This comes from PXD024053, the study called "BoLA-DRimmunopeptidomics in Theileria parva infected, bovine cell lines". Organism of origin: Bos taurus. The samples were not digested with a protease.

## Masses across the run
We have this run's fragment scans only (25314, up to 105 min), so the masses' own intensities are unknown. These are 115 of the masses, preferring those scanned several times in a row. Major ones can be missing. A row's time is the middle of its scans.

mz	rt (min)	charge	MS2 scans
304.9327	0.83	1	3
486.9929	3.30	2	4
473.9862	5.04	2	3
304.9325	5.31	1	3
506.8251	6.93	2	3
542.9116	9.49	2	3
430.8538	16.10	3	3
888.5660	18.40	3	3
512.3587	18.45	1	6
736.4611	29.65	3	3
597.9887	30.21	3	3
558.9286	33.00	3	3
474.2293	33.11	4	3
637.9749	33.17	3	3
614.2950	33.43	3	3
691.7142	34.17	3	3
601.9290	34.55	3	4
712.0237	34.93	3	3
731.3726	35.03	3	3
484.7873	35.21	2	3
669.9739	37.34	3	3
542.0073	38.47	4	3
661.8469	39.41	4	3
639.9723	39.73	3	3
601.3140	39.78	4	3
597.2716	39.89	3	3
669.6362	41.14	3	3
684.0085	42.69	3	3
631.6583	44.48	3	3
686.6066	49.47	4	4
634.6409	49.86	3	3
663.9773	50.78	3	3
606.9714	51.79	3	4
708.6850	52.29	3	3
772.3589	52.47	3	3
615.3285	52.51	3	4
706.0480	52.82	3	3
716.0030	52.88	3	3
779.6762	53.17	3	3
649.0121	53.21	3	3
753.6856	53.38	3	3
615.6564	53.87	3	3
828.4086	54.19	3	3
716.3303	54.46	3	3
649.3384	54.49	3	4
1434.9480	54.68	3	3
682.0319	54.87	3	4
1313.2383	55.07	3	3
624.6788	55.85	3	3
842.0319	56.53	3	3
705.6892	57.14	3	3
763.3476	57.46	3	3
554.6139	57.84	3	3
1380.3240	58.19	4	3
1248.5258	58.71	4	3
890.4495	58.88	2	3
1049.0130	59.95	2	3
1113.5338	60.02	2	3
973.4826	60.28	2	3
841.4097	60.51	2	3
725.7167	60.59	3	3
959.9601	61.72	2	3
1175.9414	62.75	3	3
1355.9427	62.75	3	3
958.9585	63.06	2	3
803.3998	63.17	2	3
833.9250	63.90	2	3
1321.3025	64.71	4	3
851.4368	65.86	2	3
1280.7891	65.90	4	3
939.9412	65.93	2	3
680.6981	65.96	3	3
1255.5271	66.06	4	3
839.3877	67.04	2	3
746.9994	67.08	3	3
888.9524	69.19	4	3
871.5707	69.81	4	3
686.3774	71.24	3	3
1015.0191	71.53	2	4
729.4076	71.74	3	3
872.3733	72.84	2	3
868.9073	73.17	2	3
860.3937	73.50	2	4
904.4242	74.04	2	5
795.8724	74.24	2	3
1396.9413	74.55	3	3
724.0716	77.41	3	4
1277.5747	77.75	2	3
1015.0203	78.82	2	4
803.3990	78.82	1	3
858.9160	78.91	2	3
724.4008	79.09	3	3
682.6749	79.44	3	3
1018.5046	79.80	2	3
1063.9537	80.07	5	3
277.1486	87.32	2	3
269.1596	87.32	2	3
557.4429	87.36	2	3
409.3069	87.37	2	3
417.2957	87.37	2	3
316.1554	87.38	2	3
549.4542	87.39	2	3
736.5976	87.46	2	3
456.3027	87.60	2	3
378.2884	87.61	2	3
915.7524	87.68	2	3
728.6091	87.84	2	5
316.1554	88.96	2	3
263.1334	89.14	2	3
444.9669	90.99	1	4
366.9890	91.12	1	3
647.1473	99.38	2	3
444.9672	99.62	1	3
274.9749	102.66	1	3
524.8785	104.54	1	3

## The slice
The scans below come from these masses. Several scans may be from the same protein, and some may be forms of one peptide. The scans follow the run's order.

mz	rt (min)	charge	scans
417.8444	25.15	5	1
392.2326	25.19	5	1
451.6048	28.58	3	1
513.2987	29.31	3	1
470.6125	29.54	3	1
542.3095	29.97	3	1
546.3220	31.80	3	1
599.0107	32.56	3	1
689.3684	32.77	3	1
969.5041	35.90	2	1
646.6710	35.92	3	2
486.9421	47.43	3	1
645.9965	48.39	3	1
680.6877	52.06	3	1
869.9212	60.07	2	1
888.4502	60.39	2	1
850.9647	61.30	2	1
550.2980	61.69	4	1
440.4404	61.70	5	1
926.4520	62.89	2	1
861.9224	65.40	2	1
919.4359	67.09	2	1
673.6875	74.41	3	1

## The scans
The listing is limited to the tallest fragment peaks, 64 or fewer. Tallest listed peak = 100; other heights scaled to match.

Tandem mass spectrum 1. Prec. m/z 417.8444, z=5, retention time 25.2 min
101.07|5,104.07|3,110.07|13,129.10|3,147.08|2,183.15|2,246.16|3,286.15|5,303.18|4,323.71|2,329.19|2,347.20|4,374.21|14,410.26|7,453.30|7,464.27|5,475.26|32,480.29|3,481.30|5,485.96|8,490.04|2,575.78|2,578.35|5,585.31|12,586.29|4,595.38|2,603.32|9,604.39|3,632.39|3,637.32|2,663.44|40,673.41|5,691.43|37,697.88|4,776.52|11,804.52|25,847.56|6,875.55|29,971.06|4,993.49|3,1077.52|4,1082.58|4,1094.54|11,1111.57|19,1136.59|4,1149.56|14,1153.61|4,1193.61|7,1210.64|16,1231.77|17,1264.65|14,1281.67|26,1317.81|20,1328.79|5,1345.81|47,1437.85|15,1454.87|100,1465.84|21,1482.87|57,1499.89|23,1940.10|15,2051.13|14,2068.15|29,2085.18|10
Proposed sequence: RPRAPIIAVTRNHQTARQ
Probability correct: 99%
Protein: Pyruvate kinase (PKM2, Q3ZC87)
Fragment ions:
147.08  y1+
303.18  y2+
374.21  y3+
475.26  y4+
603.32  y5+
1111.57  y9+
1210.64  y10+
1281.67  y11+
697.88  y12++
410.26  b3+
481.30  b4+
578.35  b5+
691.43  b6+
804.52  b7+
875.55  b8+
1231.77  b11+
1345.81  b12+
673.41  b12++
1482.87  b13+
286.15  y2-NH3+
585.31  y5-H2O+
586.29  y5-NH3+
993.49  y8-NH3+
1094.54  y9-NH3+
1193.61  y10-NH3+
1264.65  y11-NH3+
464.27  b4-NH3+
1328.79  b12-NH3+
1465.84  b13-NH3+
453.30  a4+
663.44  a6+
776.52  a7+
847.56  a8+
1317.81  a12+
1454.87  a13+
2085.18  parent+
329.19  TAR internal
595.38  PIIAVT internal
101.07  imm Q
110.07  imm H

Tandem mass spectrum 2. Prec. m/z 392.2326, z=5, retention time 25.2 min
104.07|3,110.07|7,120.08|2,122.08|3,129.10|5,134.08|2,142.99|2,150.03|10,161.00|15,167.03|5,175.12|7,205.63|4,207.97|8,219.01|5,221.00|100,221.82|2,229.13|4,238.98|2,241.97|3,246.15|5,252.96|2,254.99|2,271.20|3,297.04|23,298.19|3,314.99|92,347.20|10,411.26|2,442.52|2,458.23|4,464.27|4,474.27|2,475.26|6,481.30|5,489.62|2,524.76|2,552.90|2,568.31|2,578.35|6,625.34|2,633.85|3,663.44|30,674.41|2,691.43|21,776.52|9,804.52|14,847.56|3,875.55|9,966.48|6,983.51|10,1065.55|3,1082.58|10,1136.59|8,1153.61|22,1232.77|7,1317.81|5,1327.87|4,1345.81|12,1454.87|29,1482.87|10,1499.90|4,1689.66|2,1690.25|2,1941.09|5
Compared with scan 1, the neutral mass is about 128.06 Da lighter. Shared peaks include that scan's b4+, b5+, b6+, b7+, b8+, b12+ and b13+. Shifted by that mass: that scan's y2+ to 175.12 (y1+ here), y3+ to 246.15 (y2+ here), y4+ to 347.20 (y3+ here), y5+ to 475.26 (y4+ here), y9+ to 983.51 (y8+ here).
Proposed sequence: RPRAPIIAVTRNHQTAR
Probability correct: 99%
Protein: Pyruvate kinase (PKM2, Q3ZC87)
Fragment ions:
175.12  y1+
246.15  y2+
347.20  y3+
475.26  y4+
983.51  y8+
1082.58  y9+
1153.61  y10+
633.85  y11++
205.63  b3++
481.30  b4+
578.35  b5+
691.43  b6+
804.52  b7+
875.55  b8+
411.26  b11+++
1345.81  b12+
1482.87  b13+
229.13  y2-NH3+
458.23  y4-NH3+
966.48  y8-NH3+
1065.55  y9-NH3+
1136.59  y10-NH3+
568.31  y10-H2O++
625.34  y11-NH3++
464.27  b4-NH3+
674.41  b6-NH3+
663.44  a6+
776.52  a7+
847.56  a8+
1317.81  a12+
1454.87  a13+
110.07  imm H

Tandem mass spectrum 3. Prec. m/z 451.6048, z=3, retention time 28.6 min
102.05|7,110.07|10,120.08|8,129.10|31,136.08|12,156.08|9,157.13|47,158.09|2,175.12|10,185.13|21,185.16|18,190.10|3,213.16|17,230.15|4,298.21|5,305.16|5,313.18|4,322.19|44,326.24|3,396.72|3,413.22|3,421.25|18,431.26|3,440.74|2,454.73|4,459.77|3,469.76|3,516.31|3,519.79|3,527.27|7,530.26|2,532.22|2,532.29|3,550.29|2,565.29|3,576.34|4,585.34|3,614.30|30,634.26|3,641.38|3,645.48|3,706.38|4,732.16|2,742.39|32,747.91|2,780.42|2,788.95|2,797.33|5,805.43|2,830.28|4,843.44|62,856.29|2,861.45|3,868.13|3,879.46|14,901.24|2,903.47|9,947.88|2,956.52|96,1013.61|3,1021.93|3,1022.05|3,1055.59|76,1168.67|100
Proposed sequence: AIIVLTKSGRSAH
Probability correct: 99%
Protein: Pyruvate kinase (PKM2, Q3ZC87)
Fragment ions:
156.08  y1+
527.27  y5+
614.30  y6+
742.39  y7+
843.44  y8+
956.52  y9+
1055.59  y10+
1168.67  y11+
641.38  y12++
185.13  b2+
298.21  b3+
413.22  y8-H2O++
469.76  y9-H2O++
519.79  y10-NH3++
157.13  a2+
185.16  IV-CO internal
213.16  IV internal
230.15  TK internal
326.24  IIV internal
110.07  imm H

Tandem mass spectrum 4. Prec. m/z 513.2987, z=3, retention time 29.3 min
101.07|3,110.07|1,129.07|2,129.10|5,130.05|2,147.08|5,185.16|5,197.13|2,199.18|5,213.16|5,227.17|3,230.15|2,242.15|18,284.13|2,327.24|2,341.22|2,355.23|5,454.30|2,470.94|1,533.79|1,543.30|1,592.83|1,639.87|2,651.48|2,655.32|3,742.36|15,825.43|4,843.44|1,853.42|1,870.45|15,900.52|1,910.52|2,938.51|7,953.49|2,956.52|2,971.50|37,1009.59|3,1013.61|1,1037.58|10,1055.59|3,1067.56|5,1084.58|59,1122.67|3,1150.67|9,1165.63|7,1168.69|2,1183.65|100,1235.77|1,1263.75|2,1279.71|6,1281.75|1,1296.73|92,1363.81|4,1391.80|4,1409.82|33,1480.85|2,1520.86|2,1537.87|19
Proposed sequence: GAIIVLTKSGRSAHQ
Probability correct: 99%
Protein: Pyruvate kinase (PKM2, Q3ZC87)
Fragment ions:
147.08  y1+
284.13  y2+
655.32  y6+
742.36  y7+
870.45  y8+
971.50  y9+
1084.58  y10+
1183.65  y11+
1296.73  y12+
1409.82  y13+
1480.85  y14+
129.07  b2+
242.15  b3+
355.23  b4+
454.30  b5+
1391.80  b14+
130.05  y1-NH3+
853.42  y8-NH3+
953.49  y9-H2O+
1067.56  y10-NH3+
533.79  y10-H2O++
1165.63  y11-H2O+
1279.71  y12-NH3+
639.87  y12-H2O++
101.07  a2+
327.24  a4+
1363.81  a14+
1537.87  parent+
185.16  IV-CO internal
199.18  II-CO internal
213.16  IV internal
227.17  II internal
230.15  TK internal
110.07  imm H

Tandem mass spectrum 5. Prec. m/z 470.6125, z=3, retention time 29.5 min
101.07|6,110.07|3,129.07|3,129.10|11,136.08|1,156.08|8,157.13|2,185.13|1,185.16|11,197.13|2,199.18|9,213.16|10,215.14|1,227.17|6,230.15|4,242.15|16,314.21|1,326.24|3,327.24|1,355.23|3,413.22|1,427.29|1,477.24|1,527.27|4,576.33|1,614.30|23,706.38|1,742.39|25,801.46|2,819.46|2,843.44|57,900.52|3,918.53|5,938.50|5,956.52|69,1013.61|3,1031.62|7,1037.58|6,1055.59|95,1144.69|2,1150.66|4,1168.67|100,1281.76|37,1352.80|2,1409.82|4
Compared with scan 3, the neutral mass is about 57.02 Da heavier. The peaks in common include that scan's y1+, y5+, y6+, y7+, y8+, y9+, y10+ and y11+. Shifted by that mass: scan 3's b2+ to 242.15 (b3+ here), b3+ to 355.23 (b4+ here).
Proposed sequence: GAIIVLTKSGRSAH
Probability correct: 99%
Protein: Pyruvate kinase (PKM2, Q3ZC87)
Fragment ions:
156.08  y1+
527.27  y5+
614.30  y6+
742.39  y7+
843.44  y8+
956.52  y9+
1055.59  y10+
1168.67  y11+
1281.76  y12+
1352.80  y13+
129.07  b2+
242.15  b3+
355.23  b4+
413.22  y8-H2O++
1037.58  y10-H2O+
1150.66  y11-H2O+
101.07  a2+
327.24  a4+
1409.82  parent+
157.13  AI-CO internal
185.13  AI internal
185.16  IV-CO internal
197.13  LT-H2O internal
199.18  II-CO internal
213.16  IV internal
215.14  LT internal
227.17  II internal
230.15  TK internal
314.21  VLT internal
326.24  IIV internal
427.29  IVLT internal
110.07  imm H

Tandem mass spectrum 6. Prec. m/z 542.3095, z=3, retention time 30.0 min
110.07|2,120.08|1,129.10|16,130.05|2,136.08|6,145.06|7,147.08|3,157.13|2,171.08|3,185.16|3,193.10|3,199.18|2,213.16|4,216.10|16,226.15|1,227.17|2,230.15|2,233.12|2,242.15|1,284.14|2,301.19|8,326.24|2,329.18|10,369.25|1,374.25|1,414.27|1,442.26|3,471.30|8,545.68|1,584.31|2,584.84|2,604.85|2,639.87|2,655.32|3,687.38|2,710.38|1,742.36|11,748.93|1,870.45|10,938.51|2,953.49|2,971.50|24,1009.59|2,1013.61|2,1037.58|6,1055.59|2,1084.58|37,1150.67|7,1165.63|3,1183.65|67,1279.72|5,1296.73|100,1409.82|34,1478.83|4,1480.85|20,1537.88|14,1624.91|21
Relative to scan 4, this peptide measures about 87.03 Da heavier. The peaks in common include that scan's y7+, y8+, y9+, y10+, y11+, y12+, y13+ and y14+. Shifted by that mass: that scan's b2+ to 216.10 (b3+ here), b3+ to 329.18 (b4+ here), b4+ to 442.26 (b5+ here), b14+ to 1478.83 (b15+ here).
Proposed sequence: SGAIIVLTKSGRSAHQ
Probability correct: 99%
Protein: Pyruvate kinase (PKM2, Q3ZC87)
Fragment ions:
147.08  y1+
284.14  y2+
655.32  y6+
742.36  y7+
870.45  y8+
971.50  y9+
1084.58  y10+
1183.65  y11+
1296.73  y12+
1409.82  y13+
1480.85  y14+
1537.88  y15+
145.06  b2+
216.10  b3+
329.18  b4+
442.26  b5+
1478.83  b15+
130.05  y1-NH3+
953.49  y9-H2O+
1165.63  y11-H2O+
1279.72  y12-NH3+
301.19  a4+
414.27  a5+
1624.91  parent+
185.16  IV-CO internal
199.18  II-CO internal
213.16  IV internal
227.17  II internal
230.15  TK internal
242.15  GAI internal
326.24  IIV internal
110.07  imm H

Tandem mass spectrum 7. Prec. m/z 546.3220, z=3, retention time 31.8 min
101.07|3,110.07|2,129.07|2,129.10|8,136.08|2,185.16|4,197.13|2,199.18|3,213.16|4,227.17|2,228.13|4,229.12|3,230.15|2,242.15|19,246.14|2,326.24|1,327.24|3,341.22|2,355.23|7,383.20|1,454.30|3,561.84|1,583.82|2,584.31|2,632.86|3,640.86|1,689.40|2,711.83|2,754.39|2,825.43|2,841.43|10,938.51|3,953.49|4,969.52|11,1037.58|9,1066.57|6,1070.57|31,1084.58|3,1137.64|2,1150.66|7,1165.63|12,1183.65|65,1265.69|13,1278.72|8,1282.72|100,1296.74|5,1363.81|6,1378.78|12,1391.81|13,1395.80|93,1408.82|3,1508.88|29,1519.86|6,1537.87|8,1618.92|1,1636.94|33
Relative to scan 4, the neutral mass is about 99.07 Da heavier. Shared peaks include that scan's b2+, b3+, b4+, b5+ and b14+. Moved by the same mass: scan 4's y1+ to 246.14 (y2+ here), y2+ to 383.20 (y3+ here), y6+ to 754.39 (y7+ here), y7+ to 841.43 (y8+ here), y8+ to 969.52 (y9+ here).
Proposed sequence: GAIIVLTKSGRSAHQV
Probability correct: 99%
Protein: Pyruvate kinase (PKM2, Q3ZC87)
Fragment ions:
246.14  y2+
383.20  y3+
754.39  y7+
841.43  y8+
969.52  y9+
1070.57  y10+
1183.65  y11+
1282.72  y12+
1395.80  y13+
1508.88  y14+
129.07  b2+
242.15  b3+
355.23  b4+
454.30  b5+
1391.81  b14+
1519.86  b15+
228.13  y2-H2O+
229.12  y2-NH3+
1165.63  y11-H2O+
583.82  y11-NH3++
1265.69  y12-NH3+
632.86  y12-H2O++
1378.78  y13-NH3+
689.40  y13-H2O++
101.07  a2+
327.24  a4+
1363.81  a14+
1636.94  parent+
185.16  IV-CO internal
199.18  II-CO internal
213.16  IV internal
227.17  II internal
230.15  TK internal
326.24  IIV internal
110.07  imm H

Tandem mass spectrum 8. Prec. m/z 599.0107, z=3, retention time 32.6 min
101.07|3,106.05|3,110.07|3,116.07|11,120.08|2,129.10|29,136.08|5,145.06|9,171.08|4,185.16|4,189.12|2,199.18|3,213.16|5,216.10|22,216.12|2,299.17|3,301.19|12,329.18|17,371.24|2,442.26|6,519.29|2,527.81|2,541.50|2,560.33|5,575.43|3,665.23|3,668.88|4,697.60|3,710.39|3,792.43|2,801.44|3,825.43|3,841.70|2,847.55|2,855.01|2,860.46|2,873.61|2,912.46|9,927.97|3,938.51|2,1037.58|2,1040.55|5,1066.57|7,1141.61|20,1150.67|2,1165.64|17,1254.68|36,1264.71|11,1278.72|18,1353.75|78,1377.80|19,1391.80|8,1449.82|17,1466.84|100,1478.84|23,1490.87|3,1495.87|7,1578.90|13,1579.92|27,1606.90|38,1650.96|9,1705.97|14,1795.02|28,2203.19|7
Compared with scan 6, the neutral mass is about 170.10 Da heavier. Shared peaks include that scan's b2+, b3+, b4+, b5+ and b15+. Moved by the same mass: scan 6's y6+ to 825.43 (y8+ here), y7+ to 912.46 (y9+ here), y8+ to 1040.55 (y10+ here), y9+ to 1141.61 (y11+ here), y10+ to 1254.68 (y12+ here).
Proposed sequence: SGAIIVLTKSGRSAHQVA
Probability correct: 99%
Protein: Pyruvate kinase (PKM2, Q3ZC87)
Fragment ions:
189.12  y2+
825.43  y8+
912.46  y9+
1040.55  y10+
1141.61  y11+
1254.68  y12+
1353.75  y13+
1466.84  y14+
1579.92  y15+
1650.96  y16+
145.06  b2+
216.10  b3+
329.18  b4+
442.26  b5+
1478.84  b15+
1606.90  b16+
1705.97  b17+
299.17  y3-H2O+
1449.82  y14-NH3+
301.19  a4+
1578.90  a16+
1795.02  parent+
185.16  IV-CO internal
213.16  IV internal
101.07  imm Q
110.07  imm H

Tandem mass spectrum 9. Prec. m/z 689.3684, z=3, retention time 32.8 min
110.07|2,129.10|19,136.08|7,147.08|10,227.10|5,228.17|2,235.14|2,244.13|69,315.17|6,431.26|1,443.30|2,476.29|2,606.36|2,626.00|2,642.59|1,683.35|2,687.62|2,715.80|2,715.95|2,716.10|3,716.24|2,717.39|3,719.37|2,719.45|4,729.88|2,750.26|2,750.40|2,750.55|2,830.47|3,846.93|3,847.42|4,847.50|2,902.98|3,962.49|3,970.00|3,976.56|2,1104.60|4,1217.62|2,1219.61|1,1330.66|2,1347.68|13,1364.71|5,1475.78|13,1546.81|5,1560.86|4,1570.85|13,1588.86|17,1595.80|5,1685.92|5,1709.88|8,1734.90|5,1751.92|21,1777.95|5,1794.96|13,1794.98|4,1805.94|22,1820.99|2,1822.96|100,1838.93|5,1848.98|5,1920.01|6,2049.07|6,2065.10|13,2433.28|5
Proposed sequence: KVSKYIQEQNEKIYAPQ
Probability correct: 99%
Protein: Golgin subfamily A member 7 (GOLGA7, Q5EA55)
Fragment ions:
147.08  y1+
244.13  y2+
315.17  y3+
962.49  y8+
1838.93  y15+
228.17  b2+
443.30  b4+
606.36  b5+
847.50  b7+
1104.60  b9+
1347.68  b11+
1475.78  b12+
1588.86  b13+
1751.92  b14+
1822.96  b15+
1920.01  b16+
227.10  y2-NH3+
830.47  b7-NH3+
1330.66  b11-NH3+
729.88  b12-NH3++
1570.85  b13-H2O+
1734.90  b14-NH3+
1805.94  b15-NH3+
902.98  b15-H2O++
1560.86  a13+
1794.96  a15+
476.29  KIYA internal
136.08  imm Y

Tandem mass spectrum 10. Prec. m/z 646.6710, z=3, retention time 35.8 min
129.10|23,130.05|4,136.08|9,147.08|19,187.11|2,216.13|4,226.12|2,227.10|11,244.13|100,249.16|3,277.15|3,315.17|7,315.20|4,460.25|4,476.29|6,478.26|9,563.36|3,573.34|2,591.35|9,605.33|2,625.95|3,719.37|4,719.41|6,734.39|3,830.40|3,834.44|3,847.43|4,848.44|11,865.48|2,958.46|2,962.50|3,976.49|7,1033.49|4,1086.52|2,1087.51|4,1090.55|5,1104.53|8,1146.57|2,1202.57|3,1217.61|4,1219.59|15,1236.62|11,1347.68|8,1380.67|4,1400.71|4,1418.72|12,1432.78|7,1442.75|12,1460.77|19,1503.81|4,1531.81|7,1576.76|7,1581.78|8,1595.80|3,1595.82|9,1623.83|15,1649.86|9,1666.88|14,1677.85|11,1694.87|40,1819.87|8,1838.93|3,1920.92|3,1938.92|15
Relative to scan 9, the neutral mass is about 128.09 Da lighter. Shared peaks include that scan's y1+, y2+, y3+, y8+ and y15+. Moved by the same mass: scan 9's b4+ to 315.20 (b3+ here), b5+ to 478.26 (b4+ here), b7+ to 719.41 (b6+ here), b11+ to 1219.59 (b10+ here), b12+ to 1347.68 (b11+ here).
Proposed sequence: VSKYIQEQNEKIYAPQ
Probability correct: 99%
Protein: Golgin subfamily A member 7 (GOLGA7, Q5EA55)
Fragment ions:
147.08  y1+
244.13  y2+
315.17  y3+
962.50  y8+
1838.93  y15+
187.11  b2+
315.20  b3+
478.26  b4+
591.35  b5+
719.41  b6+
848.44  b7+
1090.55  b9+
1219.59  b10+
1347.68  b11+
1460.77  b12+
1623.83  b13+
1694.87  b14+
130.05  y1-NH3+
226.12  y2-H2O+
227.10  y2-NH3+
460.25  b4-H2O+
573.34  b5-H2O+
1202.57  b10-NH3+
1442.75  b12-H2O+
1677.85  b14-NH3+
563.36  a5+
1432.78  a12+
1666.88  a14+
216.13  SK internal
249.16  YI-CO internal
277.15  YI internal
476.29  KIYA internal
136.08  imm Y

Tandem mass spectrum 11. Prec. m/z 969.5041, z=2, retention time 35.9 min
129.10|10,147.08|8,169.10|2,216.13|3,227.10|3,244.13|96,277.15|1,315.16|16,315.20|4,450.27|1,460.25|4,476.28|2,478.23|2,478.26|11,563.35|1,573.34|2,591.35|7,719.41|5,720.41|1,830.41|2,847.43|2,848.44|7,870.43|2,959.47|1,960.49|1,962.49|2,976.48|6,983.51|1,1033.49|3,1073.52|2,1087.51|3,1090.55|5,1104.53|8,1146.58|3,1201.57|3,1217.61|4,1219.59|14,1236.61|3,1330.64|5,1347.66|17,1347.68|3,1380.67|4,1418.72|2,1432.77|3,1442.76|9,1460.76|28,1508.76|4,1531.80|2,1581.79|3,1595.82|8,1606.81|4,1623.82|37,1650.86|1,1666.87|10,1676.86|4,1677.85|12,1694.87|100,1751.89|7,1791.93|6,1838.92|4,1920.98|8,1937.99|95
The same neutral mass as scan 10, in a different charge state and at about the same time. Recurring here: that scan's b12+, b13+, b14+, y1+, y2+, y3+, y8+ and y15+.
Proposed sequence: VSKYIQEQNEKIYAPQ
Probability correct: 99%
Protein: Golgin subfamily A member 7 (GOLGA7, Q5EA55)
Fragment ions:
147.08  y1+
244.13  y2+
315.16  y3+
478.23  y4+
962.49  y8+
1347.66  y11+
1751.89  y14+
1838.92  y15+
315.20  b3+
478.26  b4+
591.35  b5+
848.44  b7+
1090.55  b9+
1219.59  b10+
1347.68  b11+
1460.76  b12+
1623.82  b13+
1694.87  b14+
1791.93  b15+
227.10  y2-NH3+
169.10  b2-H2O+
460.25  b4-H2O+
573.34  b5-H2O+
959.47  b8-NH3+
1073.52  b9-NH3+
1201.57  b10-H2O+
1442.76  b12-H2O+
1606.81  b13-NH3+
1676.86  b14-H2O+
1677.85  b14-NH3+
450.27  a4+
563.35  a5+
1432.77  a12+
1666.87  a14+
960.49  parent-H2O++
1937.99  parent+
216.13  SK internal
277.15  YI internal
476.28  KIYA internal

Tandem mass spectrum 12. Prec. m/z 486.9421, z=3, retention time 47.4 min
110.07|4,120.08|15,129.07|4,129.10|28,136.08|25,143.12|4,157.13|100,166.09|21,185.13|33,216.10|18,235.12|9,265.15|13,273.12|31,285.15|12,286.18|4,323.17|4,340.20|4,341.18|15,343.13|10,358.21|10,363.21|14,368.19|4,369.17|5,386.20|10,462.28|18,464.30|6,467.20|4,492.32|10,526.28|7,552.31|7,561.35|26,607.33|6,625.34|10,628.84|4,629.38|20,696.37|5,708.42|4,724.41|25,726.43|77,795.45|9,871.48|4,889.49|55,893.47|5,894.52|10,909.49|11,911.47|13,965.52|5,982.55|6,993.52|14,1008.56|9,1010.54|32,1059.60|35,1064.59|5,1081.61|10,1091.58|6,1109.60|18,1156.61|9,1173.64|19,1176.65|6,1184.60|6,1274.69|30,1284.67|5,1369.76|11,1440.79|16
Proposed sequence: ALTNGIYPHKVVF
Probability correct: 99%
Protein: Large ribosomal subunit protein eL6 (RPL6, Q58DQ3)
Fragment ions:
166.09  y1+
265.15  y2+
492.32  y4+
629.38  y5+
726.43  y6+
889.49  y7+
1059.60  y9+
1173.64  y10+
1274.69  y11+
185.13  b2+
286.18  b3+
1156.61  y10-NH3+
628.84  y11-H2O++
1369.76  y12-H2O+
552.31  b6-H2O+
1176.65  b11-H2O+
157.13  a2+
216.10  TN internal
235.12  PH internal
273.12  TNG internal
285.15  NGI internal
363.21  PHK internal
386.20  LTNG internal
462.28  PHKV internal
464.30  HKVV internal
526.28  YPHK internal
561.35  PHKVV internal
110.07  imm H
120.08  imm F
136.08  imm Y

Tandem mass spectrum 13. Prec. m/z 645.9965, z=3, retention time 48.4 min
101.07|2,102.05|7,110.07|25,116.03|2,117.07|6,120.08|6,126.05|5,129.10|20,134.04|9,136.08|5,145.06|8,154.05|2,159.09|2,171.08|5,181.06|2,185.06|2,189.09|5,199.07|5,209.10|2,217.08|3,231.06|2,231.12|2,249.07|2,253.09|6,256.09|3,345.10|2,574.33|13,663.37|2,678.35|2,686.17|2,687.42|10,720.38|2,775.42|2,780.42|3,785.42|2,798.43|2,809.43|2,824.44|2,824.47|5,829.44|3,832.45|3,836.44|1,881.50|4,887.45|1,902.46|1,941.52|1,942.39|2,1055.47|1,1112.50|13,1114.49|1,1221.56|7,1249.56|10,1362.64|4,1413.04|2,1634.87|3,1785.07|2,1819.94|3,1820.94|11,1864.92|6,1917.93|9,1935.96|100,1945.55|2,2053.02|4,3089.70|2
Proposed sequence: DGESRFYSLGHLSIQRA
Probability correct: 90%
Protein: Vang-like protein (VANGL1, E1BNR7)
Fragment ions:
574.33  y5+
687.42  y6+
824.47  y7+
881.50  y8+
1634.87  y14+
1820.94  y16+
942.39  b8+
1055.47  b9+
1112.50  b10+
1249.56  b11+
1362.64  b12+
809.43  y14-NH3++
902.46  y16-NH3++
145.06  a2+
1221.56  a11+
1935.96  parent+
101.07  imm Q
102.05  imm E
110.07  imm H
120.08  imm F
136.08  imm Y

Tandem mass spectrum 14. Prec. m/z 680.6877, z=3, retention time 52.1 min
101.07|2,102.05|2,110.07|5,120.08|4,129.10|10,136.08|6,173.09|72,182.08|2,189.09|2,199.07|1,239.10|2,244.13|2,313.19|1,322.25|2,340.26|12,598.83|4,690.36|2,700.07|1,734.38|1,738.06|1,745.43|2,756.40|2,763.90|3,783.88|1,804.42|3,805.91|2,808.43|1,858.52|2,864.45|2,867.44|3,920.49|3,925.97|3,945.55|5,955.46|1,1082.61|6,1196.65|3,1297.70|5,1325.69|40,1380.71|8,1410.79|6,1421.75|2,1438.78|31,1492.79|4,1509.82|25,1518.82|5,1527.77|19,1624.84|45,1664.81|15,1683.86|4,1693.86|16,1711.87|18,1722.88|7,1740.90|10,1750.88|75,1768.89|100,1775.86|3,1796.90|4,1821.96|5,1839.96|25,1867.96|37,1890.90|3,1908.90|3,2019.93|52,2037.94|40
Proposed sequence: ALQYLRLSHNELADSGVPG
Probability correct: 99%
Protein: Lumican (LUM, Q05443)
Fragment ions:
173.09  y2+
313.19  b3+
745.43  b6+
858.52  b7+
945.55  b8+
1082.61  b9+
1196.65  b10+
598.83  b10++
1325.69  b11+
1438.78  b12+
1509.82  b13+
1624.84  b14+
1711.87  b15+
1768.89  b16+
1867.96  b17+
1421.75  b12-NH3+
1492.79  b13-NH3+
1693.86  b15-H2O+
1750.88  b16-H2O+
925.97  b17-NH3++
1297.70  a11+
1410.79  a12+
1740.90  a16+
1839.96  a17+
244.13  SGV internal
101.07  imm Q
102.05  imm E
110.07  imm H
136.08  imm Y

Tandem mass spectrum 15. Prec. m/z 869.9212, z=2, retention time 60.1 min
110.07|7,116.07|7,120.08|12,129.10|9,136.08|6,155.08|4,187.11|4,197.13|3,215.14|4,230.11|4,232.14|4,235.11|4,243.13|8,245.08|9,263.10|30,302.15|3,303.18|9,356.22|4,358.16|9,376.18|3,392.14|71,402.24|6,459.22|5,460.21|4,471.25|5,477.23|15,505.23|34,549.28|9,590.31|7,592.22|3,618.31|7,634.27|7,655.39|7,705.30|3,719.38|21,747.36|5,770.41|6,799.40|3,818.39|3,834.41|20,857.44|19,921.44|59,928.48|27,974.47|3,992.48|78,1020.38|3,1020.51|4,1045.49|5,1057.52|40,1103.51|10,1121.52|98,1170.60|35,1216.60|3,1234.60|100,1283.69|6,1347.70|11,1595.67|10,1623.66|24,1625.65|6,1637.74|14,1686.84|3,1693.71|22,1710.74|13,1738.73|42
Proposed sequence: FDEILEASDGIM(ox)VARG
Probability correct: 99%
Protein: Pyruvate kinase (PKM2, Q3ZC87)
Fragment ions:
232.14  y2+
303.18  y3+
402.24  y4+
549.28  y5+
719.38  y7+
834.41  y8+
921.44  y9+
992.48  y10+
1121.52  y11+
1234.60  y12+
1347.70  y13+
263.10  b2+
392.14  b3+
505.23  b4+
618.31  b5+
747.36  b6+
818.39  b7+
655.39  y7-CH4SO+
770.41  y8-CH4SO+
857.44  y9-CH4SO+
928.48  y10-CH4SO+
974.47  y10-H2O+
1057.52  y11-CH4SO+
1103.51  y11-H2O+
1170.60  y12-CH4SO+
1216.60  y12-H2O+
1283.69  y13-CH4SO+
235.11  a2+
477.23  a4+
590.31  a5+
215.14  EI-CO internal
243.13  EI internal
245.08  DE internal
356.22  EIL internal
358.16  DEI internal
471.25  DEIL internal
120.08  imm F

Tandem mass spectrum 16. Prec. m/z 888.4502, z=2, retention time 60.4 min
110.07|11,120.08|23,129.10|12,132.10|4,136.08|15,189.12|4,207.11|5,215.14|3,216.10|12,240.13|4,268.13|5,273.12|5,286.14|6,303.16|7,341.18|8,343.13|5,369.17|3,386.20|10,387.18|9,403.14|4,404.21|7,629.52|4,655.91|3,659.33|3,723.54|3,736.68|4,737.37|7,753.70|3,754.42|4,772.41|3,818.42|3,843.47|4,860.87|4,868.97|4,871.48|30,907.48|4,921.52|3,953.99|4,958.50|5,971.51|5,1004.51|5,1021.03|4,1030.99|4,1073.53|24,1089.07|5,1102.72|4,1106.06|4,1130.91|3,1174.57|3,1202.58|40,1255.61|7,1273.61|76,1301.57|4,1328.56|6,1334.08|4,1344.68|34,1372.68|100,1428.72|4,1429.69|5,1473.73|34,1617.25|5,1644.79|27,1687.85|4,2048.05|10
Proposed sequence: STQWRLVSDEAVTNGL
Probability correct: 99%
Protein: Vang-like protein (VANGL1, E1BNR7)
Fragment ions:
132.10  y1+
189.12  y2+
303.16  y3+
404.21  y4+
659.33  b5+
772.41  b6+
871.48  b7+
958.50  b8+
1073.53  b9+
1202.58  b10+
1273.61  b11+
1372.68  b12+
1473.73  b13+
737.37  b13++
1644.79  b15+
286.14  y3-NH3+
386.20  y4-H2O+
387.18  y4-NH3+
1255.61  b11-H2O+
1344.68  a12+
216.10  TN internal
273.12  TNG internal
403.14  SDEA internal

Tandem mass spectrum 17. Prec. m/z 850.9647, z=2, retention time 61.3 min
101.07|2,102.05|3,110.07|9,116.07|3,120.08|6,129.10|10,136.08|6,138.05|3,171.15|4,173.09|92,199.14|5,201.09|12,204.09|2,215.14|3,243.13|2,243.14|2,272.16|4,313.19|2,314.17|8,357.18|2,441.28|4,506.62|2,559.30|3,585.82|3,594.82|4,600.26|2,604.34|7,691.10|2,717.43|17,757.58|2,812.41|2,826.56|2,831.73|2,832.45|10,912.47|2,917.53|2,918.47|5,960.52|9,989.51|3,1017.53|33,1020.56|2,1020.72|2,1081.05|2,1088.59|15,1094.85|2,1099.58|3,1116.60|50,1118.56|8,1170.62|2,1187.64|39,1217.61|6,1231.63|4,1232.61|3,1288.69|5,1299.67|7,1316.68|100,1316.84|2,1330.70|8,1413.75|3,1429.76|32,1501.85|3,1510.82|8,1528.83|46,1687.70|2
Proposed sequence: VVNKYIDQGVAELVPG
Probability correct: 99%
Protein: RuvB-like helicase (RUVBL1, A0AAA9S0V6)
Fragment ions:
173.09  y2+
272.16  y3+
199.14  b2+
313.19  b3+
441.28  b4+
604.34  b5+
717.43  b6+
832.45  b7+
960.52  b8+
1017.53  b9+
1116.60  b10+
1187.64  b11+
1316.68  b12+
1429.76  b13+
1528.83  b14+
1099.58  b10-NH3+
1510.82  b14-H2O+
171.15  a2+
1288.69  a12+
201.09  AE internal
215.14  EL-CO internal
243.13  EL internal
243.14  NK internal
314.17  AEL internal
357.18  IDQ internal
101.07  imm Q
102.05  imm E
136.08  imm Y

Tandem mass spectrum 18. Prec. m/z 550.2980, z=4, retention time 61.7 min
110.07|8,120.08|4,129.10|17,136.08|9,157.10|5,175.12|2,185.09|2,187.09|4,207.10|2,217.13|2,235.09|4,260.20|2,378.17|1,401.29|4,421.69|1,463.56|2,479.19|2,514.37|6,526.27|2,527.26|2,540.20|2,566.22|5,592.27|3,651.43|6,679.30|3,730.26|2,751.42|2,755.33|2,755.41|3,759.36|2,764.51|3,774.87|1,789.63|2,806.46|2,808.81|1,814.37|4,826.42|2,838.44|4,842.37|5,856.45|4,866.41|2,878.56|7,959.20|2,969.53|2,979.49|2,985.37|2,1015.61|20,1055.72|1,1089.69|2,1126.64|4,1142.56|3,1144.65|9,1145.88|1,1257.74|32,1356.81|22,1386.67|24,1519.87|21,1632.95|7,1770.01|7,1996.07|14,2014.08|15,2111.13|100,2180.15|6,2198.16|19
Proposed sequence: SPEDHLYVLEHNLHLLIR
Probability correct: 99%
Protein: Mediator of RNA polymerase II transcription subunit 17 (MED17, Q5BIR6)
Fragment ions:
175.12  y1+
401.29  y3+
514.37  y4+
651.43  y5+
764.51  y6+
878.56  y7+
1015.61  y8+
1144.65  y9+
1257.74  y10+
1356.81  y11+
1519.87  y12+
1632.95  y13+
1770.01  y14+
2014.08  y16+
2111.13  y17+
185.09  b2+
566.22  b5+
679.30  b6+
842.37  b7+
421.69  b7++
1126.64  y9-H2O+
1996.07  y16-H2O+
157.10  a2+
814.37  a7+
2198.16  parent+
479.19  PEDH internal
592.27  PEDHL internal
755.33  PEDHLY internal
110.07  imm H
136.08  imm Y

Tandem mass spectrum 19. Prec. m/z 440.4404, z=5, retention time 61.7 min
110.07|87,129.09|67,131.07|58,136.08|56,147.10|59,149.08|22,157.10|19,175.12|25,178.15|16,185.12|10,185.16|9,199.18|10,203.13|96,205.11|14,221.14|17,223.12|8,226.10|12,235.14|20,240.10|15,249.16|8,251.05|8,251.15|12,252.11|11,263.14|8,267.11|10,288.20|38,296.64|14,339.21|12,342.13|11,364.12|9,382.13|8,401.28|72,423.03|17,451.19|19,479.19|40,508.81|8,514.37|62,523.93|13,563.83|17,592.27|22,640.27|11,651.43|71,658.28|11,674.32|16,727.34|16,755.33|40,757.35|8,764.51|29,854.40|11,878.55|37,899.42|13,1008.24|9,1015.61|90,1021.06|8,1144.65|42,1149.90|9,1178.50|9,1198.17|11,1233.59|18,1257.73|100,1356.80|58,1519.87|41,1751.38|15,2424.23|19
Same neutral mass as scan 18, at another charge and at about the same time. Shared peaks include that scan's y5+, y6+, y7+, y8+, y9+, y10+, y11+ and y12+.
Proposed sequence: SPEDHLYVLEHNLHLLIR
Probability correct: 99%
Protein: Mediator of RNA polymerase II transcription subunit 17 (MED17, Q5BIR6)
Fragment ions:
175.12  y1+
288.20  y2+
401.28  y3+
514.37  y4+
651.43  y5+
764.51  y6+
878.55  y7+
1015.61  y8+
339.21  y8+++
1144.65  y9+
1257.73  y10+
1356.80  y11+
1519.87  y12+
423.03  y17^5
563.83  y9-H2O++
157.10  a2+
235.14  YV-CO internal
251.15  HL internal
252.11  HN internal
263.14  YV internal
267.11  EH internal
342.13  PED internal
364.12  EDH-H2O internal
382.13  EDH internal
479.19  PEDH internal
592.27  PEDHL internal
755.33  PEDHLY internal
110.07  imm H
136.08  imm Y

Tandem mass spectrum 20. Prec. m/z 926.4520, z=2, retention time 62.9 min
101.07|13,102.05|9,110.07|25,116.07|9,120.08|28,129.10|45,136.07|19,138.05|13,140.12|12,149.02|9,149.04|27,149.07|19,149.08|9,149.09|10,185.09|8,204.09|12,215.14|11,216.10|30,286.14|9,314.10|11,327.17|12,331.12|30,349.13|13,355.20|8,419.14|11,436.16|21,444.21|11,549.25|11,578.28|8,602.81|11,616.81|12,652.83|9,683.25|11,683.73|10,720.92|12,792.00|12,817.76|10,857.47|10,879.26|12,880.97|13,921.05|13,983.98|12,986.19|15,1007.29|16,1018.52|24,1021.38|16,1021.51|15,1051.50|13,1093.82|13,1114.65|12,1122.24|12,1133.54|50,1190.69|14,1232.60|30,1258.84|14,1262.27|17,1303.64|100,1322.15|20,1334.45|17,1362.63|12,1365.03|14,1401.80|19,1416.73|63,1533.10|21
Proposed sequence: LGDEFKSQIDVALSQDS
Probability correct: 90%
Protein: Regulator of nonsense transcripts 1 (UPF1, A0AAA9T089)
Fragment ions:
349.13  y3+
436.16  y4+
549.25  y5+
286.14  b3+
1018.52  b9+
1133.54  b10+
1232.60  b11+
616.81  b11++
1303.64  b12+
1416.73  b13+
331.12  y3-H2O+
419.14  y4-NH3+
444.21  SQID internal
101.07  imm Q
102.05  imm E
120.08  imm F

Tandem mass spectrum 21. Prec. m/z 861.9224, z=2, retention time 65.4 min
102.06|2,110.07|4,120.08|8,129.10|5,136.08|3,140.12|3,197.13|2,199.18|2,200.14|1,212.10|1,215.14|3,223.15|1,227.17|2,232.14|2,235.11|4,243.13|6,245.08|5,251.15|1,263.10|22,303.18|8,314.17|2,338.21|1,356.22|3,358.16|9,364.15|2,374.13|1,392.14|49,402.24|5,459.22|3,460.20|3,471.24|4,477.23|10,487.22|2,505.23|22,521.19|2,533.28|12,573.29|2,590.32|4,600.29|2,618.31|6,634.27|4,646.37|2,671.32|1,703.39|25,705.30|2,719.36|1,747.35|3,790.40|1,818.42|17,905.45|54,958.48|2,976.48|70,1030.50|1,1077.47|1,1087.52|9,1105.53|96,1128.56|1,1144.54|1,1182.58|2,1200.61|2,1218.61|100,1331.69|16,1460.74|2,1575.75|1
Compared with scan 15, the neutral mass is about 16.00 Da lighter. Recurring here: scan 15's b2+, b3+, b4+, b5+, b6+, y2+, y3+ and y4+. Moved by the same mass: scan 15's y5+ to 533.28, y7+ to 703.39, y8+ to 818.42, y9+ to 905.45, y10+ to 976.48.
Proposed sequence: FDEILEASDGIMVARG
Probability correct: 99%
Protein: Pyruvate kinase (PKM2, Q3ZC87)
Fragment ions:
232.14  y2+
303.18  y3+
402.24  y4+
533.28  y5+
646.37  y6+
703.39  y7+
818.42  y8+
905.45  y9+
976.48  y10+
1105.53  y11+
1218.61  y12+
1331.69  y13+
1460.74  y14+
1575.75  y15+
263.10  b2+
392.14  b3+
505.23  b4+
618.31  b5+
747.35  b6+
1077.47  b10+
958.48  y10-H2O+
1087.52  y11-H2O+
374.13  b3-H2O+
487.22  b4-H2O+
235.11  a2+
364.15  a3+
477.23  a4+
590.32  a5+
719.36  a6+
199.18  IL-CO internal
215.14  EI-CO internal
227.17  IL internal
243.13  EI internal
245.08  DE internal
314.17  LEA internal
338.21  EIL-H2O internal
356.22  EIL internal
358.16  DEI internal
471.24  DEIL internal
102.06  imm E
120.08  imm F

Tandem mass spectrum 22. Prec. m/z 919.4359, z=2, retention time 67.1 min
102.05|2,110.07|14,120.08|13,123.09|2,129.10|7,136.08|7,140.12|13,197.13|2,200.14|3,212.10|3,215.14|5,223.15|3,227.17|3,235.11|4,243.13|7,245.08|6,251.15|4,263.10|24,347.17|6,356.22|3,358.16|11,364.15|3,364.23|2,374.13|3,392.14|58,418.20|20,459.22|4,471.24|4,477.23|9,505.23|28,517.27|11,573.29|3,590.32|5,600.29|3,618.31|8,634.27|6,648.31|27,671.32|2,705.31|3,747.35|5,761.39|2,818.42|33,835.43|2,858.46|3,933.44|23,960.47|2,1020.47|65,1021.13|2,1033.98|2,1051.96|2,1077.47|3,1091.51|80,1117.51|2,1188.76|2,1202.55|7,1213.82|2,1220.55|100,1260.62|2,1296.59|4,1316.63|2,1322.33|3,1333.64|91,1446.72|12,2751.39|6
Compared with scan 21, the neutral mass is about 115.03 Da heavier. Recurring here: that scan's b2+, b3+, b4+, b5+, b6+ and b10+. Moved by the same mass: scan 21's y2+ to 347.17 (y3+ here), y3+ to 418.20 (y4+ here), y4+ to 517.27 (y5+ here), y5+ to 648.31 (y6+ here), y6+ to 761.39 (y7+ here).
Proposed sequence: FDEILEASDGIMVARGD
Probability correct: 99%
Protein: Pyruvate kinase (PKM2, Q3ZC87)
Fragment ions:
347.17  y3+
418.20  y4+
517.27  y5+
648.31  y6+
761.39  y7+
818.42  y8+
933.44  y9+
1020.47  y10+
1091.51  y11+
1220.55  y12+
1333.64  y13+
1446.72  y14+
263.10  b2+
392.14  b3+
505.23  b4+
618.31  b5+
747.35  b6+
1077.47  b10+
1202.55  y12-H2O+
374.13  b3-H2O+
235.11  a2+
364.15  a3+
477.23  a4+
590.32  a5+
215.14  EI-CO internal
227.17  IL internal
243.13  EI internal
245.08  DE internal
356.22  EIL internal
358.16  DEI internal
471.24  DEIL internal
102.05  imm E
120.08  imm F

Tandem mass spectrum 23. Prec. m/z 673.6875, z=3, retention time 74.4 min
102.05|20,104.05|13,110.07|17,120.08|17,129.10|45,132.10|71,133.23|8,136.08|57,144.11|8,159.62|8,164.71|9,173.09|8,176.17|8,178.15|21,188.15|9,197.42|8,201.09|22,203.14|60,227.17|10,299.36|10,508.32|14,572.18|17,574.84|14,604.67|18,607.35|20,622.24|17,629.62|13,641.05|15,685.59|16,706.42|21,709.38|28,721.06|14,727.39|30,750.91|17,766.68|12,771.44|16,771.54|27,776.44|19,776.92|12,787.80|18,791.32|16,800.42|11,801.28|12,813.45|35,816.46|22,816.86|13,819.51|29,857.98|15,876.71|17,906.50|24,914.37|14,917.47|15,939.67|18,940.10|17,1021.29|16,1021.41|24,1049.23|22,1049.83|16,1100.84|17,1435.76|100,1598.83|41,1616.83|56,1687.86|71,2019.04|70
Proposed sequence: EKHVLVILTDMSSYAEAL
Probability correct: 95%
Protein: V-type proton ATPase subunit B, brain isoform (ATP6V1B2, P31408) (or a close relative)
Fragment ions:
132.10  y1+
203.14  y2+
607.35  b5+
706.42  b6+
819.51  b7+
574.84  b10++
727.39  b13++
1616.83  b14+
1687.86  b15+
508.32  b9-H2O++
1435.76  b13-H2O+
1598.83  b14-H2O+
102.05  a1+
2019.04  parent+
173.09  AE-CO internal
201.09  AE internal
227.17  IL internal
104.05  imm M
110.07  imm H
136.08  imm Y

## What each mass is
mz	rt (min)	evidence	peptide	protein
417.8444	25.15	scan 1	RPRAPIIAVTRNHQTARQ	PKM2
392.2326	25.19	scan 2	RPRAPIIAVTRNHQTAR	PKM2
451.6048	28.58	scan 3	AIIVLTKSGRSAH	PKM2
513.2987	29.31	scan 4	GAIIVLTKSGRSAHQ	PKM2
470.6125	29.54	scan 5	GAIIVLTKSGRSAH	PKM2
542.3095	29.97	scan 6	SGAIIVLTKSGRSAHQ	PKM2
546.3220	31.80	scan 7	GAIIVLTKSGRSAHQV	PKM2
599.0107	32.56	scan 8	SGAIIVLTKSGRSAHQVA	PKM2
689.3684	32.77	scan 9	KVSKYIQEQNEKIYAPQ	GOLGA7
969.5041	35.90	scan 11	VSKYIQEQNEKIYAPQ	GOLGA7
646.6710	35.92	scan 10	VSKYIQEQNEKIYAPQ	GOLGA7
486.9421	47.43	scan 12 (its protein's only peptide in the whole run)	ALTNGIYPHKVVF	RPL6 (rests on one peptide)
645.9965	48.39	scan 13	DGESRFYSLGHLSIQRA	VANGL1
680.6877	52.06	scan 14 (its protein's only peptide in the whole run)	ALQYLRLSHNELADSGVPG	LUM (rests on one peptide)
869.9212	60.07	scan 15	FDEILEASDGIM(ox)VARG	PKM2
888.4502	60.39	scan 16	STQWRLVSDEAVTNGL	VANGL1
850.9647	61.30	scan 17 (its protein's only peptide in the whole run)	VVNKYIDQGVAELVPG	RUVBL1 (rests on one peptide)
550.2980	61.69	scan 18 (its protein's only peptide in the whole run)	SPEDHLYVLEHNLHLLIR	MED17 (rests on one peptide)
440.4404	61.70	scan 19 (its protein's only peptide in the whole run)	SPEDHLYVLEHNLHLLIR	MED17 (rests on one peptide)
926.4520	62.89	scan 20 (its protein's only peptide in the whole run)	LGDEFKSQIDVALSQDS	UPF1 (rests on one peptide)
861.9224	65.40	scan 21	FDEILEASDGIMVARG	PKM2
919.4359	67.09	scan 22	FDEILEASDGIMVARGD	PKM2
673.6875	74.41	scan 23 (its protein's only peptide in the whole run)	EKHVLVILTDMSSYAEAL	ATP6V1B2 (or a close relative) (rests on one peptide)

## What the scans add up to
- Scans 1, 2, 3, 4, 5, 6, 7, 8, 15, 21 and 22: 10 peptides of Pyruvate kinase (PKM2, Q3ZC87). These scans cover residues 314-330, 459-476 and 479-496 of its 565 residues.
- Scans 9, 10 and 11: 2 peptides of Golgin subfamily A member 7 (GOLGA7, Q5EA55). These scans cover residues 92-108 of its 137 residues.
- Scans 13 and 16: 2 peptides of Vang-like protein (VANGL1, E1BNR7). These scans cover residues 299-315 and 500-515 of its 564 residues.